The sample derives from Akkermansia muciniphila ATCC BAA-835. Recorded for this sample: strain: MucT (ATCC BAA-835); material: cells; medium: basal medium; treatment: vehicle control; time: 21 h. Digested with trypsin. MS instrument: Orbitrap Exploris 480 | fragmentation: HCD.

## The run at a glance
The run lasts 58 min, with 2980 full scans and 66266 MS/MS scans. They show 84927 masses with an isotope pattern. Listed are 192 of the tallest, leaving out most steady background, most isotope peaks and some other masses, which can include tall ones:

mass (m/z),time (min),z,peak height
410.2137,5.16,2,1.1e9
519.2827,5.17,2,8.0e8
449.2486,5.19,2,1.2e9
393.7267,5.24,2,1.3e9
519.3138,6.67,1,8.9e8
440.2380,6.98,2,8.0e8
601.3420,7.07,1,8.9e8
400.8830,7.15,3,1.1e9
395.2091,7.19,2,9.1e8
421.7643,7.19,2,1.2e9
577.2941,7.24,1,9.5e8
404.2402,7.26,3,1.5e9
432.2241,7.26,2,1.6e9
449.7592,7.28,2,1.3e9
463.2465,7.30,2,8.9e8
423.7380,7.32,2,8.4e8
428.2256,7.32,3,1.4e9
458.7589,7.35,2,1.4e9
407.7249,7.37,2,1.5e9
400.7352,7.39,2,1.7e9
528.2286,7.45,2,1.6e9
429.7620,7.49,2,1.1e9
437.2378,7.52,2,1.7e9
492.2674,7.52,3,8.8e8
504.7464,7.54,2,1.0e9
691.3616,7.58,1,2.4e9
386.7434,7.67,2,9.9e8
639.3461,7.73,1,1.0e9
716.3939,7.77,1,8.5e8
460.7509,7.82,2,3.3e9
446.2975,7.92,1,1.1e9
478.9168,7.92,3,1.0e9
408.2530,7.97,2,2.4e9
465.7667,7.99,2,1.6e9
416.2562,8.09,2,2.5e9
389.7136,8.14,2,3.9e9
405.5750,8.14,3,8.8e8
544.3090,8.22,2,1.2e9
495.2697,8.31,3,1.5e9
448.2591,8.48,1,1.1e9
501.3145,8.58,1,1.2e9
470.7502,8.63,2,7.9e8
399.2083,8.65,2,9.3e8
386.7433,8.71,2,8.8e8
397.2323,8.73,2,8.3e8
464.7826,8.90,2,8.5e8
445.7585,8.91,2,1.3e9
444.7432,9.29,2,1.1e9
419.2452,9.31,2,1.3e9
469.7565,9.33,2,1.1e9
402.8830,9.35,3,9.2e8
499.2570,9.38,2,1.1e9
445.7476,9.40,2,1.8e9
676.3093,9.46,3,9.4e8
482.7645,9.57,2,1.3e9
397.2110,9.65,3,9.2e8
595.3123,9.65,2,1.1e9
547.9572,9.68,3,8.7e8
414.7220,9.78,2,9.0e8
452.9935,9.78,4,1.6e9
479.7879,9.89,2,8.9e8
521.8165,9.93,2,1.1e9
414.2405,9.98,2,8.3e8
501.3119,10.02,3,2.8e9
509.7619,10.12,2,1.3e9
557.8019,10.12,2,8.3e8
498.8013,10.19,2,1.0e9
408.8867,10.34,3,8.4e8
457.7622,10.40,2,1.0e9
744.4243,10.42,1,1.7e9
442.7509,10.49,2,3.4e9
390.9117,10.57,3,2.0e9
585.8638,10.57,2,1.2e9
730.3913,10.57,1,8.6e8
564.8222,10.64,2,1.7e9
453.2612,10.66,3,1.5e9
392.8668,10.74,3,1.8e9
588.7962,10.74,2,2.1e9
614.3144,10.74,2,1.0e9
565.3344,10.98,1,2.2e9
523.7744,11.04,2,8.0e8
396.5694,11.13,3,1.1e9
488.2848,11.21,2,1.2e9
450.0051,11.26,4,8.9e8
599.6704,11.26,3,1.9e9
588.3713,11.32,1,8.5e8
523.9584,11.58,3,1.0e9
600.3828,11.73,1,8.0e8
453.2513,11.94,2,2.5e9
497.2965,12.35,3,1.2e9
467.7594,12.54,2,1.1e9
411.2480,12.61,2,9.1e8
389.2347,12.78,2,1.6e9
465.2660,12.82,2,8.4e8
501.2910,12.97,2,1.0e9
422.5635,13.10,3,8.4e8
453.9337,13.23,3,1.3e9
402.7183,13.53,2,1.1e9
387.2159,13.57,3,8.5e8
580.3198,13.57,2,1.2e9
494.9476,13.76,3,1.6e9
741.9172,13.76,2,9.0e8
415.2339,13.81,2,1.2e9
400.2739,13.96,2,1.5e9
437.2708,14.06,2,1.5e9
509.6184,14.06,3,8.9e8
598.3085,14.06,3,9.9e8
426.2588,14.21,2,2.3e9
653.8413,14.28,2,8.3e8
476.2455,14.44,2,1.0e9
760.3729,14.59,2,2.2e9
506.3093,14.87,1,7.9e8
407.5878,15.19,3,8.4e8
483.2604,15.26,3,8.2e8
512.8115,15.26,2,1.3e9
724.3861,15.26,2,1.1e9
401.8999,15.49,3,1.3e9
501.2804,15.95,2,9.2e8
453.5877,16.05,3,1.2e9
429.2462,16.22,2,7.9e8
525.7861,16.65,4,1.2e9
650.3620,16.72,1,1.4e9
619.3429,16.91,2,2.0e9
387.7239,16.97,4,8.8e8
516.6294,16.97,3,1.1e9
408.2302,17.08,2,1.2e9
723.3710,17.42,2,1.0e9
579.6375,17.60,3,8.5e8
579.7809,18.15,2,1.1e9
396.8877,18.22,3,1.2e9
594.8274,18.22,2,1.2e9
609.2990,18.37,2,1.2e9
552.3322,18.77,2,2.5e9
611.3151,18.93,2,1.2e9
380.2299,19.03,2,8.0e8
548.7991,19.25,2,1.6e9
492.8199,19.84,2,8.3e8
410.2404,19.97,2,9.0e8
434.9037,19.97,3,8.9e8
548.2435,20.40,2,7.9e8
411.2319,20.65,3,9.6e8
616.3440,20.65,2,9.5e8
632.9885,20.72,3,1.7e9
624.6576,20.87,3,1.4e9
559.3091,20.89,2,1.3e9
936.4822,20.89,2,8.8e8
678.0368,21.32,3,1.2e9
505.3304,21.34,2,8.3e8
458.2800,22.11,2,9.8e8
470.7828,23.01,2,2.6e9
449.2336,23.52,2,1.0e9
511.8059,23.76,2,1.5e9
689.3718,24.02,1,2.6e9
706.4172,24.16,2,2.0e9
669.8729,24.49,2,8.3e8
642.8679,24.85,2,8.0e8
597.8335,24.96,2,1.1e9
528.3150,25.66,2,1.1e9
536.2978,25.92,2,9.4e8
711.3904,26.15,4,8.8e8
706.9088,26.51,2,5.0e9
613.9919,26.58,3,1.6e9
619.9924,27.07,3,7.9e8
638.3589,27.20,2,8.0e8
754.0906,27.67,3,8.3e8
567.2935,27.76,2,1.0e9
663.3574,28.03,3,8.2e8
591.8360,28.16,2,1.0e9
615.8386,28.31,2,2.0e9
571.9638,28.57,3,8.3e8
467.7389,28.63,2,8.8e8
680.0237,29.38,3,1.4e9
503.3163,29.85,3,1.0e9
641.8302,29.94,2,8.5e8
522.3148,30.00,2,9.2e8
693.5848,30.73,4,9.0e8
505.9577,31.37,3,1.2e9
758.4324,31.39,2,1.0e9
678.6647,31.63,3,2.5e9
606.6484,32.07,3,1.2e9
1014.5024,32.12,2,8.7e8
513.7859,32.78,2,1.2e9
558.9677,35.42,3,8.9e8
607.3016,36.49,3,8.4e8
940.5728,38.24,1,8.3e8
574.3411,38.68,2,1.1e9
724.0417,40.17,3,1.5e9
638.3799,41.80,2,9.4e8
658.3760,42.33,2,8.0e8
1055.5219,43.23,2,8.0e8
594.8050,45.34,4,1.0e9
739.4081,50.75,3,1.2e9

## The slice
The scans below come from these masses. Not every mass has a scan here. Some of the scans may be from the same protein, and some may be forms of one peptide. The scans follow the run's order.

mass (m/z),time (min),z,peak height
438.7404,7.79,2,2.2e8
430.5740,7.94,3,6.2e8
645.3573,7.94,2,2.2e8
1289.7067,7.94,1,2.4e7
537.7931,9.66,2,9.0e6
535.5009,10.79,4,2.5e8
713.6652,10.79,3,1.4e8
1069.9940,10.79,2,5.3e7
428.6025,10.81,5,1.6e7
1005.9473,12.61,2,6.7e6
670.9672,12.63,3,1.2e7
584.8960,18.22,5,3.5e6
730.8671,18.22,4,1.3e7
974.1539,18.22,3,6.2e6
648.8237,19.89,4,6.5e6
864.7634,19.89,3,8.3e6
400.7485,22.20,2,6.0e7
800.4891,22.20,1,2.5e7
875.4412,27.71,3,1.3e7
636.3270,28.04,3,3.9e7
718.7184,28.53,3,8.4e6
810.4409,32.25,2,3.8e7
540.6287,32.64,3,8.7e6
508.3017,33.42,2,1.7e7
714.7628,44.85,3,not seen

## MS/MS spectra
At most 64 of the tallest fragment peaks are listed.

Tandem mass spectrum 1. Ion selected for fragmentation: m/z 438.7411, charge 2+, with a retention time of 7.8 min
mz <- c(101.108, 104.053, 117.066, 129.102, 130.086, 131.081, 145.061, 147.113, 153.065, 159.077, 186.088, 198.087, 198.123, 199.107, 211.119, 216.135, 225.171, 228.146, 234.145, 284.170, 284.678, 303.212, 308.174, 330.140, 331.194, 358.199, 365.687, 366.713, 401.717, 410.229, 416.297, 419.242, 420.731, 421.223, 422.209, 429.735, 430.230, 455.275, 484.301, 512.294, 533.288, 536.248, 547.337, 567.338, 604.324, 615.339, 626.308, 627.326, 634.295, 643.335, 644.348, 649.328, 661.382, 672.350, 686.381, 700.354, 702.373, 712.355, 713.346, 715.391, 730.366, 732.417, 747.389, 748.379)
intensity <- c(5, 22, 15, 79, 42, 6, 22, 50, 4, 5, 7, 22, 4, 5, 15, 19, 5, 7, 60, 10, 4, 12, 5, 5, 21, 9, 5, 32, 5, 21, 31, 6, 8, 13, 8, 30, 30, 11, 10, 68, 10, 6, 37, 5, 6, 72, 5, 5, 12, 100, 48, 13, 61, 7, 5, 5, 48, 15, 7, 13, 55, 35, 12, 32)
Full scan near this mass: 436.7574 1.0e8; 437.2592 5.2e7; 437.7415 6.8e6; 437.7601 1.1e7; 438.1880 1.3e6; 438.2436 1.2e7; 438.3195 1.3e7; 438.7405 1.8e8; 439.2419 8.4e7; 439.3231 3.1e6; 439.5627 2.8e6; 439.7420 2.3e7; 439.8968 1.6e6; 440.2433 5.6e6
Proposed sequence: ARINGMSK (fairly high, 95%)
From: Tetratricopeptide TPR_2 repeat protein (Amuc_0544, B2UP12)
Assignments:
643.335  b6
129.102  y1-H2O
615.339  a6
512.294  b5
234.145  y2
730.366  b7
147.113  y1
702.373  a7
130.086  y1-NH3
429.735  prec-H2O^2+
430.230  prec-NH3^2+
104.053  imm M
216.135  y2-H2O
712.355  b7-H2O
211.119  b2-NH3
649.328  y6
455.275  b4
484.301  a5
422.209  y4
713.346  b7-NH3
228.146  b2
536.248  y5
365.687  b7^2+
101.108  imm K
626.308  b6-NH3

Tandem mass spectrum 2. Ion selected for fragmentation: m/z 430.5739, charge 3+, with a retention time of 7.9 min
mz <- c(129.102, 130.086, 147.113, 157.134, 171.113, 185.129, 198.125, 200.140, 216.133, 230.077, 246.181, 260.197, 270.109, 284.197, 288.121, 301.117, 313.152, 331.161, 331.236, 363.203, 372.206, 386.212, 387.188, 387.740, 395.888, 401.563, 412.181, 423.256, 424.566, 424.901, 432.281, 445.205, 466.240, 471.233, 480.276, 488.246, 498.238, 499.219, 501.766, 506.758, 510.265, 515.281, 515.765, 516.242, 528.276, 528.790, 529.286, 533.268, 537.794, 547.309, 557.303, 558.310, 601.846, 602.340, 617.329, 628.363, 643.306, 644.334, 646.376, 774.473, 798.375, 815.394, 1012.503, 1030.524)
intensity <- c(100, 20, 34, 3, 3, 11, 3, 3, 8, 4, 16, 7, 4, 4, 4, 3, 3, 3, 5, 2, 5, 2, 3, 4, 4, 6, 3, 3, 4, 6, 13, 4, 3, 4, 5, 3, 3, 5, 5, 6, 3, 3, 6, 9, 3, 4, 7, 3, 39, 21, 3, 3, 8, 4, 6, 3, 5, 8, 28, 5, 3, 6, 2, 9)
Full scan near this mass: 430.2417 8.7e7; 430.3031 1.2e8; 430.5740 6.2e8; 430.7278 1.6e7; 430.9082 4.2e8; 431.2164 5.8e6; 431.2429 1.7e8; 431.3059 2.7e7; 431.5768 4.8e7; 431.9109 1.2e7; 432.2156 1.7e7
Proposed sequence: SKDNAKVDTAIK (high, 99%)
From: Tetratricopeptide TPR_2 repeat protein (Amuc_0544, B2UP12)
Assignments:
129.102  y1-H2O
537.794  y10^2+
147.113  y1
646.376  y6
547.309  y5
130.086  y1-NH3
432.281  y4
185.129  AI internal
1030.524  b10
516.242  b5
601.846  y11^2+
644.334  b6
216.133  b2
260.197  y2
529.286  y10-NH3^2+
515.765  b10^2+
424.901  prec-NH3^3+
506.758  b10-H2O^2+
401.563  y11^3+
480.276  y9^2+
331.236  y3
774.473  y7
372.206  b7^2+
499.219  b5-NH3
445.205  b4
528.790  y10-H2O^2+
387.740  y7^2+
471.233  b9-H2O^2+
270.109  DTA-H2O internal
424.566  prec-H2O^3+
230.077  DN internal
288.121  DTA internal
331.161  b3
198.125  b2-H2O
498.238  b5-H2O
628.363  y6-H2O
488.246  a5
423.256  y8^2+
157.134  AI-CO internal
387.188  VDTA internal
200.140  AK internal
313.152  b3-H2O
1012.503  b10-H2O
363.203  b7-H2O^2+

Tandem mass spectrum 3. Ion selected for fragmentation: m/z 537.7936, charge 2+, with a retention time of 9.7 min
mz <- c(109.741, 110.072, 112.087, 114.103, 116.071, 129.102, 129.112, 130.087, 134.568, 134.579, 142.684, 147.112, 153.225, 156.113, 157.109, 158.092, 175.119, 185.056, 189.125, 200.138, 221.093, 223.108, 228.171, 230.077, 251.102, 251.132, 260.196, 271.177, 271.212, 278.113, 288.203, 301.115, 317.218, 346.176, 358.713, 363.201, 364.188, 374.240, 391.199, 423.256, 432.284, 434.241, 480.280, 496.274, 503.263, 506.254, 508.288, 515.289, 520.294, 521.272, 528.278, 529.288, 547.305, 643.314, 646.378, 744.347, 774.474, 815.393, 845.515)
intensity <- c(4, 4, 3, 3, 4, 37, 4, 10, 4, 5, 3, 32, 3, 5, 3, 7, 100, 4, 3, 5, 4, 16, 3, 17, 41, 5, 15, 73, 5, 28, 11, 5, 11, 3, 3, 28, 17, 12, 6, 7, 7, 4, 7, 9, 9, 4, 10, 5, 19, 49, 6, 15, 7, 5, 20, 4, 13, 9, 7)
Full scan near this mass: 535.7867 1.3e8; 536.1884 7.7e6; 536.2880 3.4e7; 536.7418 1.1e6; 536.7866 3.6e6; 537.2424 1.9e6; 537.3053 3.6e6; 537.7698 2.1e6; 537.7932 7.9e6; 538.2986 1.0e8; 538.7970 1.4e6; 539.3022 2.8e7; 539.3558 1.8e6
Relative to scan 2, this peptide measures about 215.13 Da lighter. Shared peaks include that scan's y1, y2, y4, y5, y6, y7, y8^2+ and y9^2+. Moved by the same mass: scan 2's b4 to 230.077 (b2 here), b5 to 301.115 (b3 here), b10 to 815.393 (b8 here).
Proposed sequence: DNAKVDTAIK (high, 99%)
From: Tetratricopeptide TPR_2 repeat protein (Amuc_0544, B2UP12)
Assignments:
129.102  y1-H2O
147.112  y1
646.378  y6
230.077  b2
260.196  y2
529.288  prec-NH3^2+
774.474  y7
130.087  y1-NH3
815.393  b8
480.280  y9^2+
423.256  y8^2+
547.305  y5
432.284  y4
845.515  y8
528.278  b5
301.115  b3
643.314  b6
744.347  b7

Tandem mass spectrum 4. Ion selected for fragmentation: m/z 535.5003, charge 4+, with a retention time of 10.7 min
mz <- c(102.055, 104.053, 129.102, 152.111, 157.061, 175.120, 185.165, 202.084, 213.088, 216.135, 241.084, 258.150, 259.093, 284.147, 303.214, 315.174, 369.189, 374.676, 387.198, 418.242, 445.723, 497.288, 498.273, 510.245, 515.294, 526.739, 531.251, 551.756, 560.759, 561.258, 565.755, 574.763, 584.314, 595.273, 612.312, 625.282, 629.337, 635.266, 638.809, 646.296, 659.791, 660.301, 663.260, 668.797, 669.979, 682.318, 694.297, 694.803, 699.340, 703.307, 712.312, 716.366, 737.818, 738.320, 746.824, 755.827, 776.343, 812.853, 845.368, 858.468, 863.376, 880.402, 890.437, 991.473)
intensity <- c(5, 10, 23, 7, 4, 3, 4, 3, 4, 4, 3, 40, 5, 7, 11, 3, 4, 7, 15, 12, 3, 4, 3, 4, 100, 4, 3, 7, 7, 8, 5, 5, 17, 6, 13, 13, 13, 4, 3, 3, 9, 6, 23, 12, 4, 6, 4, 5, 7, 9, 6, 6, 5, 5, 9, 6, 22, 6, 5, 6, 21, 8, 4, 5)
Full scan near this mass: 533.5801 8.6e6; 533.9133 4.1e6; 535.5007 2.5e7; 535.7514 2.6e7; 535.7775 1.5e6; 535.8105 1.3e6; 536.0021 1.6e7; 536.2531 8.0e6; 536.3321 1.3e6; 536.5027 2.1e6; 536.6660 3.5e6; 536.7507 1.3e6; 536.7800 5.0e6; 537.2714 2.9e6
Proposed sequence: MMRDELSKEESSSNPDRK (high, 99%)
From: Tetratricopeptide TPR_2 repeat protein (Amuc_0544, B2UP12)
Assignments:
515.294  y4
258.150  y4^2+
129.102  y1-H2O
663.260  b5
776.343  b6
863.376  b7
625.282  b10^2+
629.337  y5
612.312  y5-NH3
668.797  b11^2+
418.242  y3
303.214  y2
104.053  imm M
659.791  b11-H2O^2+
703.307  b12-H2O^2+
746.824  b13-H2O^2+
561.258  b9^2+ iso1
560.759  b9^2+
699.340  y6-NH3
152.111  y2^2+
551.756  b9-H2O^2+
712.312  b12^2+
682.318  y12^2+
755.827  b13^2+
716.366  y6
812.853  b14^2+
574.763  y10^2+
845.368  b7-H2O
102.055  imm E
565.755  y10-H2O^2+
259.093  EE internal
991.473  b8
369.189  PDR internal
669.979  y17^3+
497.288  y4-H2O
216.135  SK internal
890.437  y8
635.266  a5
213.088  PD internal
510.245  y9^2+
638.809  y11^2+
498.273  y4-NH3
445.723  y8^2+
531.251  prec-NH3^4+
202.084  SN internal
315.174  y5^2+
241.084  EE-H2O internal

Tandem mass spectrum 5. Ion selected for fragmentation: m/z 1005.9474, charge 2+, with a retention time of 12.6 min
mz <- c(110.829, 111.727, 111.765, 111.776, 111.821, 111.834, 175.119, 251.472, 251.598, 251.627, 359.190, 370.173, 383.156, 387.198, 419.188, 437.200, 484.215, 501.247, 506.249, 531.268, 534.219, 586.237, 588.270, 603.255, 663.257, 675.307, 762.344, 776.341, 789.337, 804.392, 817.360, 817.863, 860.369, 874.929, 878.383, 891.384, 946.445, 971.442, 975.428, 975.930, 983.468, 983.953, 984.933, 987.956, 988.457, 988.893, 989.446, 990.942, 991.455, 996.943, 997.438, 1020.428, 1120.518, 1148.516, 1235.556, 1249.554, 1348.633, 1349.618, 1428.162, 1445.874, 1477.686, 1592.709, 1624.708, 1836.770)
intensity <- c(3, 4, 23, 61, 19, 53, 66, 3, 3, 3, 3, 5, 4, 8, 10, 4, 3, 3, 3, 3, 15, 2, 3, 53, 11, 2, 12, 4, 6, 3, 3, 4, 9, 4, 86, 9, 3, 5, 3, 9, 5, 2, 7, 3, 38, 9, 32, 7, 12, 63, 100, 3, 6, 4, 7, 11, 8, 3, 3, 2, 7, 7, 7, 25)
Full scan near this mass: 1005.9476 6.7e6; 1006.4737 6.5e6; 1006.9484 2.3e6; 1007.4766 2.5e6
Relative to scan 4, this peptide measures about 128.09 Da lighter. Recurring here: scan 4's b5, b6 and b8. Shifted by that mass: that scan's y2 to 175.119 (y1 here), y4 to 387.198 (y3 here), y5 to 501.247 (y4 here), y6 to 588.270 (y5 here), y8 to 762.344 (y7 here).
Proposed sequence: MMRDELSKEESSSNPDR (high, 99%)
From: Tetratricopeptide TPR_2 repeat protein (Amuc_0544, B2UP12)
Assignments:
997.438  prec-NH3^2+
175.119  y1
996.943  prec-H2O^2+
1836.770  b16
534.219  b4
991.455  b8
762.344  y7
1249.554  b10
663.257  b5
419.188  b3
891.384  y8
1348.633  y12
387.198  y3
1592.709  y14
1477.686  y13
1624.708  b14
1235.556  y11
1120.518  b9
370.173  y3-NH3
776.341  b6
1148.516  y10
501.247  y4
1020.428  y9
484.215  y4-NH3
588.270  y5
675.307  y6

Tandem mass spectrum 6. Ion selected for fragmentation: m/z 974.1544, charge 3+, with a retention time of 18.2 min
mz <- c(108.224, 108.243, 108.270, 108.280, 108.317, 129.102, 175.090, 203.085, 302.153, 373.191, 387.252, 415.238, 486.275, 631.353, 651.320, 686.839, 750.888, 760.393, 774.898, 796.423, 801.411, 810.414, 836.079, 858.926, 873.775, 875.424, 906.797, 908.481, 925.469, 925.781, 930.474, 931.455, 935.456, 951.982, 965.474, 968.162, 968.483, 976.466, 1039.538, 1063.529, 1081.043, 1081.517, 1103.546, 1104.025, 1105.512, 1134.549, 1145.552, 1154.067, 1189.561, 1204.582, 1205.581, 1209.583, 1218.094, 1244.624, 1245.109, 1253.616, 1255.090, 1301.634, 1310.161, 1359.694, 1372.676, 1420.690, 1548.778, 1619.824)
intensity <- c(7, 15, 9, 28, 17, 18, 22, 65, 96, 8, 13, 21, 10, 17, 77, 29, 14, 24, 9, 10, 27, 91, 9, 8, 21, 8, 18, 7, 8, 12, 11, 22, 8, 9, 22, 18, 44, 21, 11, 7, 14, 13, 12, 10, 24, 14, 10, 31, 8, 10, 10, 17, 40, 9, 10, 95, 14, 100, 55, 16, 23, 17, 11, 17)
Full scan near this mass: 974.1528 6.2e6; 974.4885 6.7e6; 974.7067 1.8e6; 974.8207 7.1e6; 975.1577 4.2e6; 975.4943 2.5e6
Proposed sequence: MAVIAQTQERYEKAPVETDEQRAEK (high, 99%)
From: Tetratricopeptide TPR_2 repeat protein (Amuc_0544, B2UP12)
Assignments:
1301.634  y11
302.153  b3
1253.616  y21^2+
810.414  b14^2+
651.320  y11^2+
203.085  b2
1310.161  y22^2+
968.483  prec-NH3^3+
1218.094  y20^2+
1154.067  y19^2+
686.839  y12^2+
801.411  b14-H2O^2+
760.393  y6
1105.512  y9
1372.676  y12
175.090  a2
415.238  b4
976.466  y8
873.775  y22^3+
906.797  y23^3+
129.102  y1-H2O
968.162  prec-H2O^3+
1209.583  b21^2+
1619.824  b14
631.353  y5
1420.690  b12
1359.694  y23^2+
1081.043  b19^2+
750.888  y13^2+
1103.546  y18^2+
930.474  y24^3+
1548.778  b13
1145.552  b20^2+
486.275  b5
1245.109  y21-NH3^2+
1205.581  y10 iso1
1204.582  y10
774.898  b13^2+
875.424  y7
908.481  b16^2+

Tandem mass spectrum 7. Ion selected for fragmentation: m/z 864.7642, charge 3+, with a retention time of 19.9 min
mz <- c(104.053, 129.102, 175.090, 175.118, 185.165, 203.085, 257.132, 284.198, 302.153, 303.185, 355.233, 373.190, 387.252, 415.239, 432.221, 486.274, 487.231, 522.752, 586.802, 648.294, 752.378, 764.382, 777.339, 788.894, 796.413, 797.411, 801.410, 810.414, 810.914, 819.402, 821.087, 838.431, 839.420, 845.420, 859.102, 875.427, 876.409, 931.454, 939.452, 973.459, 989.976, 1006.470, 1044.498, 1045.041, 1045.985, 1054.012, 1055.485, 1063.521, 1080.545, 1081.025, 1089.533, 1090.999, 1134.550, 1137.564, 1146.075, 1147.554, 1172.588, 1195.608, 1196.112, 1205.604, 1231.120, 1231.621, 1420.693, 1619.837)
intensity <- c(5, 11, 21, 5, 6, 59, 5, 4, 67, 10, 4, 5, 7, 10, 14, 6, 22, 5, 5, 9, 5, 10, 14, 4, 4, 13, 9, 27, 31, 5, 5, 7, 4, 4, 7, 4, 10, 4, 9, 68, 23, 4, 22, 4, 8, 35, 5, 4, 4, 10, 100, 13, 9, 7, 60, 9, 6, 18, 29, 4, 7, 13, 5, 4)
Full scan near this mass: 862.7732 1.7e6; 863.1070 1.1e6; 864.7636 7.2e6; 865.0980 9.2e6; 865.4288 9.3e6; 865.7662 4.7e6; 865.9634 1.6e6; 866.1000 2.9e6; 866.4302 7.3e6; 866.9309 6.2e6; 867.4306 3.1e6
Compared with scan 6, the neutral mass is about 328.17 Da lighter. Recurring here: that scan's b2, b3, b4, b5, b12, b14, b14^2+ and b19^2+. Shifted by that mass: that scan's y6 to 432.221 (y3 here), y8 to 648.294 (y5 here), y9 to 777.339 (y6 here), y10 to 876.409 (y7 here), y11 to 973.459 (y8 here).
Proposed sequence: MAVIAQTQERYEKAPVETDEQR (high, 99%)
From: Tetratricopeptide TPR_2 repeat protein (Amuc_0544, B2UP12)
Assignments:
1089.533  y18^2+
973.459  y8
302.153  b3
1146.075  y19^2+
203.085  b2
1054.012  y17^2+
810.914  y13^2+
1196.112  y20^2+ iso1
810.414  b14^2+
989.976  y16^2+
1044.498  y9
487.231  y8^2+
175.090  a2
1195.608  y20^2+
432.221  y3
777.339  y6
1231.621  y21^2+ iso1
764.382  y19^3+
1081.025  b19^2+
415.239  b4
876.409  y7
801.410  b14-H2O^2+
648.294  y5
939.452  y15^2+
1137.564  y19-NH3^2+
1231.120  y21^2+
859.102  prec-NH3^3+
1172.588  y10
486.274  b5
104.053  imm M
522.752  y9^2+
1420.693  b12
586.802  y10^2+
175.118  y1
821.087  y21^3+
355.233  AVIA internal
1619.837  b14
284.198  AVI internal
875.427  y14^2+

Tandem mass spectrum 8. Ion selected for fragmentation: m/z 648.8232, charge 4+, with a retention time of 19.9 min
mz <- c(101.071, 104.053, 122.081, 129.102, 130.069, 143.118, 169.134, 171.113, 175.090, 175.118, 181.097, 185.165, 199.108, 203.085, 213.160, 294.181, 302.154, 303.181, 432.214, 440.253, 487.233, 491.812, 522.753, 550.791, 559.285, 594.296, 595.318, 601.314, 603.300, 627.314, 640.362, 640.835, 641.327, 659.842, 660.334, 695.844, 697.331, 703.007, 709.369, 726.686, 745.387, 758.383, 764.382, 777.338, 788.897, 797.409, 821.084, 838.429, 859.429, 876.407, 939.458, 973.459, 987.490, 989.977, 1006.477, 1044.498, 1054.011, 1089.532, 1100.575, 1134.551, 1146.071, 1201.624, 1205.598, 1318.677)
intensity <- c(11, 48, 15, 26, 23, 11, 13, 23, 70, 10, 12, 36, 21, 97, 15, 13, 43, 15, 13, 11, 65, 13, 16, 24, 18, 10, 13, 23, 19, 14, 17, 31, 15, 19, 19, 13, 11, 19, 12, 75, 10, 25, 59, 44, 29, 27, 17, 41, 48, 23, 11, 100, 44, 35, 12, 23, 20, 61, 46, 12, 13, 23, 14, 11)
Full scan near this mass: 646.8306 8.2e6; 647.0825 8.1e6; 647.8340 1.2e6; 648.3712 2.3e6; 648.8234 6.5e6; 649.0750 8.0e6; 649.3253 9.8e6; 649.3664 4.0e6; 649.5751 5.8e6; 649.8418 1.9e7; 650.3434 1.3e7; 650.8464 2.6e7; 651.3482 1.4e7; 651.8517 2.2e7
The same neutral mass as scan 7, at another charge and at about the same time. Shared peaks include scan 7's y9^2+, y15^2+, y16^2+, y17^2+, y18^2+, y19^2+, y19^3+ and y21^3+.
Proposed sequence: MAVIAQTQERYEKAPVETDEQR (high, 99%)
From: Tetratricopeptide TPR_2 repeat protein (Amuc_0544, B2UP12)
Assignments:
973.459  y8
203.085  b2
726.686  y18^3+
175.090  a2
487.233  y8^2+
1089.532  y18^2+
764.382  y19^3+
104.053  imm M
777.338  y6
302.154  b3
185.165  VI-CO internal
989.977  y16^2+
797.409  y20^3+
876.407  y7
1044.498  y9
171.113  AV internal
1054.011  y17^2+
703.007  y17^3+
821.084  y21^3+
522.753  y9^2+
213.160  VI internal
303.181  y2
1146.071  y19^2+
939.458  y15^2+
101.071  imm Q
143.118  AV-CO internal
175.118  y1

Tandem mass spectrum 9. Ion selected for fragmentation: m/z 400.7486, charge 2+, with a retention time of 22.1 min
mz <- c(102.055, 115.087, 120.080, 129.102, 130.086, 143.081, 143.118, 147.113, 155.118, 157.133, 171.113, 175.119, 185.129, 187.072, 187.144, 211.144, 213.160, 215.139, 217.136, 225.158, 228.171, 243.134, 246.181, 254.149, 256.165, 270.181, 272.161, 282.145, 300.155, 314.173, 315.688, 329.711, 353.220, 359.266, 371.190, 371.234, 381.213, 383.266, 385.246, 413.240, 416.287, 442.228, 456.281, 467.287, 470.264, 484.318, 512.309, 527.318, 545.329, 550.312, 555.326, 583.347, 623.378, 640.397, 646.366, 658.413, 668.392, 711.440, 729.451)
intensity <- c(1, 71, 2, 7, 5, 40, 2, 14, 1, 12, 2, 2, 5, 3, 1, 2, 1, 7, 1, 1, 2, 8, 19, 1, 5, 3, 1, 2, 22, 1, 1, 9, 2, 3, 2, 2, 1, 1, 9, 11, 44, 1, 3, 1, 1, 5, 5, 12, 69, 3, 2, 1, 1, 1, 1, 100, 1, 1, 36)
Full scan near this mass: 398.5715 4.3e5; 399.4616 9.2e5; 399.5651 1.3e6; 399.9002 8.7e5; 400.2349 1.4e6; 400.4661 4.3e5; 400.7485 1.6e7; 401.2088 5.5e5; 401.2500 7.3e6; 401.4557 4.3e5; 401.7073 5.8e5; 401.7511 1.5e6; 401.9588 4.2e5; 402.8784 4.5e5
Proposed sequence: AALEGLVK (high, 99%)
From: Tetratricopeptide TPR_2 repeat protein (Amuc_0544, B2UP12)
Assignments:
658.413  y6
115.087  a2
545.329  y5
416.287  y4
143.081  b2
729.451  y7
300.155  LEG internal
246.181  y2
147.113  y1
157.133  AL-CO internal
527.318  y5-H2O
413.240  LEGL internal
329.711  y6^2+
243.134  LE internal
129.102  y1-H2O
215.139  LE-CO internal
185.129  AL internal
130.086  y1-NH3
256.165  b3
359.266  y3
187.072  EG internal
270.181  GLV internal
228.171  a3
371.190  ALEG internal
171.113  GL internal
282.145  LEG-H2O internal
143.118  GL-CO internal
640.397  y6-H2O
314.173  ALE internal
102.055  imm E
442.228  b5
711.440  y7-H2O
213.160  LV internal

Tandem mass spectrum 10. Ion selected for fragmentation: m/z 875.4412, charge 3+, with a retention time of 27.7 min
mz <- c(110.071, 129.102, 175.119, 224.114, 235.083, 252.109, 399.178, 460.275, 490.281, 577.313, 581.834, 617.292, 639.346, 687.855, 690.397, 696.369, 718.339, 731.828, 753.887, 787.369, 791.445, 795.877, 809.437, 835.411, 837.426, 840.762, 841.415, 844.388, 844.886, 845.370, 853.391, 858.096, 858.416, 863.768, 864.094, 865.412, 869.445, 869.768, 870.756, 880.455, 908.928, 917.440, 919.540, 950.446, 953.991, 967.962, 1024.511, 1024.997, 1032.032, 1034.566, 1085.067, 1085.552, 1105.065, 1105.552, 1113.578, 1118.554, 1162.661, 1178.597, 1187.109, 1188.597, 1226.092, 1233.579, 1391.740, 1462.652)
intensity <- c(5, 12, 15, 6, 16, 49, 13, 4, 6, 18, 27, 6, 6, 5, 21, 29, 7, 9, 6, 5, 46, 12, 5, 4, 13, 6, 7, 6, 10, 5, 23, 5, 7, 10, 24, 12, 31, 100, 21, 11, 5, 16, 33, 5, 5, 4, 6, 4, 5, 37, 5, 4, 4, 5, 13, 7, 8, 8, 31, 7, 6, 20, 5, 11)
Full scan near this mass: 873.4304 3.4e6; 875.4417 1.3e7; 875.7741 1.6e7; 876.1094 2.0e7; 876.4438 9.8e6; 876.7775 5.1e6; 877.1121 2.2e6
Proposed sequence: NHFYRFPGVDNDKDKTLSAMLR (high, 99%)
From: Tetratricopeptide TPR_2 repeat protein (Amuc_0544, B2UP12)
Assignments:
869.768  prec-NH3^3+
252.109  b2
791.445  y7
1034.566  y9
919.540  y8
869.445  prec-H2O^3+
1187.109  y20^2+
696.369  y12^2+
581.834  y10^2+
853.391  b14^2+
690.397  y6
1233.579  b10
577.313  y5
917.440  b15^2+
235.083  b2-NH3
175.119  y1
837.426  y21^3+
399.178  b3
1113.578  y19^2+
865.412  b6
795.877  b13^2+
1462.652  b12
880.455  y16^2+
844.886  b14-H2O^2+ iso1
731.828  b12^2+
1162.661  y10
1178.597  y20-NH3^2+
1118.554  b9
718.339  b5
753.887  y13^2+
1024.511  b17^2+
490.281  y4
639.346  y11^2+
224.114  a2
844.388  b14-H2O^2+
617.292  b10^2+
110.071  imm H
908.928  b15-NH3^2+
787.369  b13-NH3^2+
687.855  y12-NH3^2+
1391.740  y12
1032.032  y18^2+
953.991  y17^2+
460.275  y8^2+
967.962  b16^2+
1105.065  y19-NH3^2+

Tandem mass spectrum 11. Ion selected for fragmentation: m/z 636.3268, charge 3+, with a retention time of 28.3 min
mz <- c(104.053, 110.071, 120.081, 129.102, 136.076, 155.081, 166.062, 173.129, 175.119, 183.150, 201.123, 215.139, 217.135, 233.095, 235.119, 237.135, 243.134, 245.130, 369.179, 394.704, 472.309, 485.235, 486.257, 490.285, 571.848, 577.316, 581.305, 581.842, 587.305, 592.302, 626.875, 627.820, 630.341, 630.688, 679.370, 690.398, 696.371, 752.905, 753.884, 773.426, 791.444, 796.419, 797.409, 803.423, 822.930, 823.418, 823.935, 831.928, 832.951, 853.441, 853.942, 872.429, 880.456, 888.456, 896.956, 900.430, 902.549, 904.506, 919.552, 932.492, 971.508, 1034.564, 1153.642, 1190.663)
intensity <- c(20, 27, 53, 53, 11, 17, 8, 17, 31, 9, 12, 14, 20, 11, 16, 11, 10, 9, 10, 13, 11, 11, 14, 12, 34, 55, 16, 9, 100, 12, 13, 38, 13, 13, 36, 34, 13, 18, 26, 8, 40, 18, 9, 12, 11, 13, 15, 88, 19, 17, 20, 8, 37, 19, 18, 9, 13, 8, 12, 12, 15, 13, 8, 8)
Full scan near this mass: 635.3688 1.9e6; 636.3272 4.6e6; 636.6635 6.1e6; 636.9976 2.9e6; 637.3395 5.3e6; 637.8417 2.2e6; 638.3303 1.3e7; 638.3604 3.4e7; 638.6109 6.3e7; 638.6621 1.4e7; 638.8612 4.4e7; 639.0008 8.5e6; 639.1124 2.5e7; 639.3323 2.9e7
Against scan 10, this peptide measures about 717.34 Da lighter. Recurring here: that scan's y6, y7, y8, y9, y10^2+, y12^2+, y13^2+ and y16^2+.
Proposed sequence: FPGVDNDKDKTLSAMLR (high, 99%)
From: Tetratricopeptide TPR_2 repeat protein (Amuc_0544, B2UP12)
Assignments:
587.305  y16^3+
831.928  y15^2+
577.316  y5
120.081  imm F
791.444  y7
880.456  y16^2+
690.398  y6
175.119  y1
753.884  y13^2+
217.135  a2
104.053  imm M
155.081  PG internal
173.129  LS-CO internal
215.139  TL internal
1034.564  y9
823.418  y15-NH3^2+
630.341  y11-H2O^2+
696.371  y12^2+
201.123  LS internal
490.285  y4
919.552  y8
803.423  y14^2+
237.135  y4-NH3^2+
822.930  y15-H2O^2+
369.179  PGVD internal
245.130  b2
581.842  y10^2+
773.426  y7-H2O

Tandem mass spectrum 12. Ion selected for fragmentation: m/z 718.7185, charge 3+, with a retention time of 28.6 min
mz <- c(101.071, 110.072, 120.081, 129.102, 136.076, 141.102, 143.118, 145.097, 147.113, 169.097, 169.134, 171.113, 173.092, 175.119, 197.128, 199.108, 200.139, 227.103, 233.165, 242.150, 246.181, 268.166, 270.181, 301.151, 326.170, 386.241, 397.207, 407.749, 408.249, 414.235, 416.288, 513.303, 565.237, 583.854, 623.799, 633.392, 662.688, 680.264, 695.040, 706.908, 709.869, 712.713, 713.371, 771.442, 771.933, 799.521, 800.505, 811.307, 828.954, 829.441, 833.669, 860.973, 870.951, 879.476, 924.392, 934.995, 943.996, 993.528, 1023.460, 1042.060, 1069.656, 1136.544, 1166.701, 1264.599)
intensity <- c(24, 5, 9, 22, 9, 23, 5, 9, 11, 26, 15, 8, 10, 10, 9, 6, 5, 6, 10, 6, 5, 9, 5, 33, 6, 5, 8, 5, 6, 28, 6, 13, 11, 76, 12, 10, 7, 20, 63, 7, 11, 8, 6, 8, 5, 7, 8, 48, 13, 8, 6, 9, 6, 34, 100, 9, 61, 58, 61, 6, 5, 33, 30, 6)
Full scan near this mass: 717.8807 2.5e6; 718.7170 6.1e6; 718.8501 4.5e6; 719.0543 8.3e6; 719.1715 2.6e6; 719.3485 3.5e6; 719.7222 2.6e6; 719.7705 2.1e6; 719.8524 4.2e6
Relative to scan 9, this peptide measures about 1353.65 Da heavier. Shared peaks include scan 9's y1, y2 and y4.
Proposed sequence: APVETDEQRAEKAALEGLVK (high, 99%)
From: Tetratricopeptide TPR_2 repeat protein (Amuc_0544, B2UP12)
Assignments:
695.040  y19^3+
943.996  y17^2+
993.528  y18^2+
879.476  y16^2+
169.097  b2
101.071  imm Q
141.102  a2
129.102  y1-H2O
828.954  y15^2+
147.113  y1
934.995  y17-H2O^2+
268.166  b3
712.713  prec-H2O^3+
771.442  y14^2+
397.207  b4
662.688  y18^3+
706.908  y13^2+
1042.060  y19^2+
326.170  PVE internal
416.288  y4
870.951  y16-NH3^2+
270.181  GLV internal
246.181  y2
Likely interfering peptide: TAQLVIMDESACR, 2+, precursor 718.85. Ions: b2 173.092, y1 175.119, b3 301.151, b4 414.235, b5 513.303, y5 565.237, y6 680.264, y7 811.307, y8 924.392, y9 1023.460, y10 1136.544, y11 1264.599

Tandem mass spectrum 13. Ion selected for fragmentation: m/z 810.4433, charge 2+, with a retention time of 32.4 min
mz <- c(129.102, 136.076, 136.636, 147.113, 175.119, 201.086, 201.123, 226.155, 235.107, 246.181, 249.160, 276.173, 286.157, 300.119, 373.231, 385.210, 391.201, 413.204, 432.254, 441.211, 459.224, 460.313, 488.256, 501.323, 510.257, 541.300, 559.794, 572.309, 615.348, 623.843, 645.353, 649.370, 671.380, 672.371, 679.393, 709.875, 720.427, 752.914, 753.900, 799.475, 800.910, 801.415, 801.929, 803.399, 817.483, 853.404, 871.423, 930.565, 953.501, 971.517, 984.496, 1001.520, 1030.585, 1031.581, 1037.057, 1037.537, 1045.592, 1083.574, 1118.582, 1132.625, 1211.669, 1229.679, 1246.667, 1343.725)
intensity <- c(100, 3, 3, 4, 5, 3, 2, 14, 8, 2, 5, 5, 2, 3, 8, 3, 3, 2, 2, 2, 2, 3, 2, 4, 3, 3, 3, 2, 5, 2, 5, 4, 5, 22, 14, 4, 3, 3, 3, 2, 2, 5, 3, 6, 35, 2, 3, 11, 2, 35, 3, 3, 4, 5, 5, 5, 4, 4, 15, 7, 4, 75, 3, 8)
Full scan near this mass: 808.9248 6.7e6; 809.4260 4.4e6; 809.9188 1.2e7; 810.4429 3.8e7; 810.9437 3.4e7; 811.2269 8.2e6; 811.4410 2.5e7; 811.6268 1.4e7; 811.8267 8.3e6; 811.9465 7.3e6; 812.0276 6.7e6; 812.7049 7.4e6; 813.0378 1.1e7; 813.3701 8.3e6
Proposed sequence: DFKPSDLPPYTLVK (high, 99%)
From: Tetratricopeptide TPR_2 repeat protein (Amuc_0544, B2UP12)
Assignments:
129.102  y1-H2O
1229.679  y11
817.483  y7
679.393  y12^2+
930.565  y8
235.107  a2
1132.625  y10
803.399  b7
615.348  y11^2+
671.380  PPYTLV internal
147.113  y1
1045.592  y9
1211.669  y11-H2O
136.076  imm Y
720.427  y6
460.313  y4
300.119  PSD internal
801.929  prec-NH3^2+
391.201  b3
510.257  PSDLP internal
413.204  PSDL internal
246.181  y2
572.309  PPYTL internal
488.256  b4
459.224  PPYT internal
799.475  y7-H2O

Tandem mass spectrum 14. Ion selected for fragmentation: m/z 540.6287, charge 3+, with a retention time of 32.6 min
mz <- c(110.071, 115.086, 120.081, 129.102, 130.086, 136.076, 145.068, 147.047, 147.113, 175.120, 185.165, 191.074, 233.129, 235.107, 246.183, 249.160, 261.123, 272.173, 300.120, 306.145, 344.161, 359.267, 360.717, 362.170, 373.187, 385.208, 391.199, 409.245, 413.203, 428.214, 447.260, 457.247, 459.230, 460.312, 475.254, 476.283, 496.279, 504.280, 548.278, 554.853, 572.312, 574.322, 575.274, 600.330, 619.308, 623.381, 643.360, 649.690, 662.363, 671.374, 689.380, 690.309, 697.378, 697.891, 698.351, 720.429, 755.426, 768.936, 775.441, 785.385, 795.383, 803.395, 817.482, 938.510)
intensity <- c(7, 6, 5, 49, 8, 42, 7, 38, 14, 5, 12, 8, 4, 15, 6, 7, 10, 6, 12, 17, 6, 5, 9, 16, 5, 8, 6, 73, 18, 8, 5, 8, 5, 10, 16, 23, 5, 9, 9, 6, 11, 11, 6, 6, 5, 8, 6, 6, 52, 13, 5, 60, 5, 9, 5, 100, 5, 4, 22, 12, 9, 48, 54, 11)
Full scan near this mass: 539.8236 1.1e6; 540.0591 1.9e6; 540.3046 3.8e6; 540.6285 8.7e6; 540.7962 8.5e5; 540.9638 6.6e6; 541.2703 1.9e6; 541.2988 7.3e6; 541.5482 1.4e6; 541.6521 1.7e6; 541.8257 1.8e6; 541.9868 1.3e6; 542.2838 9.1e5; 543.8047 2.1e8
The same neutral mass as scan 13, at another charge and at about the same time. Recurring here: that scan's b3, b7, y1, y2, y4, y6 and y7.
Proposed sequence: DFKPSDLPPYTLVK (high, 99%)
From: Tetratricopeptide TPR_2 repeat protein (Amuc_0544, B2UP12)
Assignments:
720.429  y6
409.245  y7^2+
690.309  b6
817.482  y7
129.102  y1-H2O
803.395  b7
136.076  imm Y
413.203  PSDL internal
475.254  PYTL internal
362.170  PYT internal
235.107  a2
147.113  y1
671.374  PPYTLV internal
300.120  PSD internal
785.385  b7-H2O
574.322  PYTLV internal
572.312  PPYTL internal
261.123  PY internal
460.312  y4
360.717  y6^2+
623.381  y5
130.086  y1-NH3
428.214  KPSD internal
246.183  y2
344.161  PYT-H2O internal
391.199  b3
359.267  y3
373.187  b3-H2O
120.081  imm F
233.129  PY-CO internal

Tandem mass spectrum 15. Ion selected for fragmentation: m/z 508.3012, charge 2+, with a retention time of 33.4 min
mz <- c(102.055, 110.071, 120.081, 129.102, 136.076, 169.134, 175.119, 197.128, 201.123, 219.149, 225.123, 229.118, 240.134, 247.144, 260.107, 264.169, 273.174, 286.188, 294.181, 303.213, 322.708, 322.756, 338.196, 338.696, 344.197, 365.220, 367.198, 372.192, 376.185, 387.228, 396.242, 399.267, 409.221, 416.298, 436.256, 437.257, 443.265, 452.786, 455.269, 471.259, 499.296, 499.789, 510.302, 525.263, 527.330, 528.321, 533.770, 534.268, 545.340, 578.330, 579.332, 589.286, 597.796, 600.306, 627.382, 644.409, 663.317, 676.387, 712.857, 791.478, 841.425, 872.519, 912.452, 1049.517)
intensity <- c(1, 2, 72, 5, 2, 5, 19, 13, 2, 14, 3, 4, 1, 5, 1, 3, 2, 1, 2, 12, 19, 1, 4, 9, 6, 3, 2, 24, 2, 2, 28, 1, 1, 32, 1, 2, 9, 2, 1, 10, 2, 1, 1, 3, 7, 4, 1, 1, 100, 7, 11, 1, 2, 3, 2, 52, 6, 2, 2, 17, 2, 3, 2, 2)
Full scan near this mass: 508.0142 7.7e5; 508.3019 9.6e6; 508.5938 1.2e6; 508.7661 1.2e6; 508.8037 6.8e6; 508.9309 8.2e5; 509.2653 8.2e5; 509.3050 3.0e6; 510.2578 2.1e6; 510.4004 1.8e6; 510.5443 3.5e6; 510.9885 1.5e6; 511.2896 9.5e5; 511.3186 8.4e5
Proposed sequence: [-17.0265]-QLFVELKR (high, 99%)
From: Tetratricopeptide TPR_2 repeat protein (Amuc_0544, B2UP12)
Assignments:
545.340  y4
120.081  imm F
644.409  y5
416.298  y3
396.242  y6^2+
372.192  b3
322.708  y5^2+
175.119  y1
791.478  y6
219.149  FV-CO internal
197.128  a2
303.213  y2
471.259  b4
443.265  a4
527.330  y4-H2O
344.197  a3
247.144  FV internal
229.118  VE internal
264.169  y4-H2O^2+
225.123  b2
600.306  b5
499.296  prec-H2O^2+
376.185  FVE internal
627.382  y5-NH3
273.174  y4^2+
201.123  VE-CO internal
452.786  y7^2+
499.789  prec-NH3^2+
286.188  y2-NH3
102.055  imm E
399.267  y3-NH3

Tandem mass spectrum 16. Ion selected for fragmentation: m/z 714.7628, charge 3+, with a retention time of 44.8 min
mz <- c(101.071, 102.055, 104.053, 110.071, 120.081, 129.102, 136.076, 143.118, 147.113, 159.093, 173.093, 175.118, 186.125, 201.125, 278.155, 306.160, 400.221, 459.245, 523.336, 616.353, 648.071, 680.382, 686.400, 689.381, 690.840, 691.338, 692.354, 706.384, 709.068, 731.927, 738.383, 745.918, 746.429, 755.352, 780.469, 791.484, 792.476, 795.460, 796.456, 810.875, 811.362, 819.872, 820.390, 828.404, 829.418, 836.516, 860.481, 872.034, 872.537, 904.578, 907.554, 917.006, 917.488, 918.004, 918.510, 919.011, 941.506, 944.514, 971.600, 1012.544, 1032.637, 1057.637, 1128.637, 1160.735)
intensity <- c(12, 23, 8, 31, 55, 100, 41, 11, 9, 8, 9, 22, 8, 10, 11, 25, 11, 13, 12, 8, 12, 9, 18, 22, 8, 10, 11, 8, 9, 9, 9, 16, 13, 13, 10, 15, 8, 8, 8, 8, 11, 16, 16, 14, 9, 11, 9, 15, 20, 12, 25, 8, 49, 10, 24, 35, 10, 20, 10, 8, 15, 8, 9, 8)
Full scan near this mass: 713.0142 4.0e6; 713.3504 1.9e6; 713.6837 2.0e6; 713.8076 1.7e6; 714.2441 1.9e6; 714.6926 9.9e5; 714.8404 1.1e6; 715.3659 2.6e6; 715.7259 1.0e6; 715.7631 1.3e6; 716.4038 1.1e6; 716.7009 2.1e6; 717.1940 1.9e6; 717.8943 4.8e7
Compared with scan 15, the neutral mass is about 1126.68 Da heavier. Recurring here: that scan's y1 and y6. Moved by the same mass, divided by the ion's charge: that scan's y4^2+ to 836.516 (y14^2+ here).
Proposed sequence: AEKAALEGLVKQLFVELKR (high, 99%)
From: Tetratricopeptide TPR_2 repeat protein (Amuc_0544, B2UP12)
Assignments:
120.081  imm F
907.554  y16^2+
102.055  imm E
175.118  y1
872.537  y15^2+ iso1
872.034  y15^2+
1032.637  y8
791.484  y6
648.071  y17^3+
904.578  y7
101.071  imm Q
400.221  b4
836.516  y14^2+
971.600  y17^2+
173.093  a2
1160.735  y9

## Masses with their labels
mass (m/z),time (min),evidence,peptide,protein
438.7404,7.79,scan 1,ARINGMSK,Tetratricopeptide TPR_2 repeat protein (B2UP12)
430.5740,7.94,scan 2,SKDNAKVDTAIK,Tetratricopeptide TPR_2 repeat protein (B2UP12)
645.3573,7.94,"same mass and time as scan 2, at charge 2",SKDNAKVDTAIK,Tetratricopeptide TPR_2 repeat protein (B2UP12)
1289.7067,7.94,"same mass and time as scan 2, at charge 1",SKDNAKVDTAIK,Tetratricopeptide TPR_2 repeat protein (B2UP12)
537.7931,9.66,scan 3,DNAKVDTAIK,Tetratricopeptide TPR_2 repeat protein (B2UP12)
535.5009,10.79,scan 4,MMRDELSKEESSSNPDRK,Tetratricopeptide TPR_2 repeat protein (B2UP12)
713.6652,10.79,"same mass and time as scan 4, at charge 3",MMRDELSKEESSSNPDRK,Tetratricopeptide TPR_2 repeat protein (B2UP12)
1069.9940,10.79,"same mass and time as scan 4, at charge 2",MMRDELSKEESSSNPDRK,Tetratricopeptide TPR_2 repeat protein (B2UP12)
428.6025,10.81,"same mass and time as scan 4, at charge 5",MMRDELSKEESSSNPDRK,Tetratricopeptide TPR_2 repeat protein (B2UP12)
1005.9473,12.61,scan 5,MMRDELSKEESSSNPDR,Tetratricopeptide TPR_2 repeat protein (B2UP12)
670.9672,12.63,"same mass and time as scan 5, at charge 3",MMRDELSKEESSSNPDR,Tetratricopeptide TPR_2 repeat protein (B2UP12)
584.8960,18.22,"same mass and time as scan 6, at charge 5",MAVIAQTQERYEKAPVETDEQRAEK,Tetratricopeptide TPR_2 repeat protein (B2UP12)
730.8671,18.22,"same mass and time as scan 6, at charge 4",MAVIAQTQERYEKAPVETDEQRAEK,Tetratricopeptide TPR_2 repeat protein (B2UP12)
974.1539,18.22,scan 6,MAVIAQTQERYEKAPVETDEQRAEK,Tetratricopeptide TPR_2 repeat protein (B2UP12)
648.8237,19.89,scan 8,MAVIAQTQERYEKAPVETDEQR,Tetratricopeptide TPR_2 repeat protein (B2UP12)
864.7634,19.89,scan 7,MAVIAQTQERYEKAPVETDEQR,Tetratricopeptide TPR_2 repeat protein (B2UP12)
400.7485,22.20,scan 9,AALEGLVK,Tetratricopeptide TPR_2 repeat protein (B2UP12)
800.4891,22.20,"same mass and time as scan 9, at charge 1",AALEGLVK,Tetratricopeptide TPR_2 repeat protein (B2UP12)
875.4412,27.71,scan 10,NHFYRFPGVDNDKDKTLSAMLR,Tetratricopeptide TPR_2 repeat protein (B2UP12)
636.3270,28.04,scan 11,FPGVDNDKDKTLSAMLR,Tetratricopeptide TPR_2 repeat protein (B2UP12)
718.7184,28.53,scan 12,APVETDEQRAEKAALEGLVK,Tetratricopeptide TPR_2 repeat protein (B2UP12)
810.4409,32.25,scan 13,DFKPSDLPPYTLVK,Tetratricopeptide TPR_2 repeat protein (B2UP12)
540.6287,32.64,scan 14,DFKPSDLPPYTLVK,Tetratricopeptide TPR_2 repeat protein (B2UP12)
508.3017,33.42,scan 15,[-17.0265]-QLFVELKR,Tetratricopeptide TPR_2 repeat protein (B2UP12)
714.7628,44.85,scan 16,AEKAALEGLVKQLFVELKR,Tetratricopeptide TPR_2 repeat protein (B2UP12)

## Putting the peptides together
- Scans 1, 2, 3, 4, 5, 6, 7, 8, 9, 10, 11, 12, 13, 14, 15 and 16: 14 peptides of Tetratricopeptide TPR_2 repeat protein (Amuc_0544, B2UP12). These scans cover residues 742-818, 852-859 and 875-904 of its 1077 residues.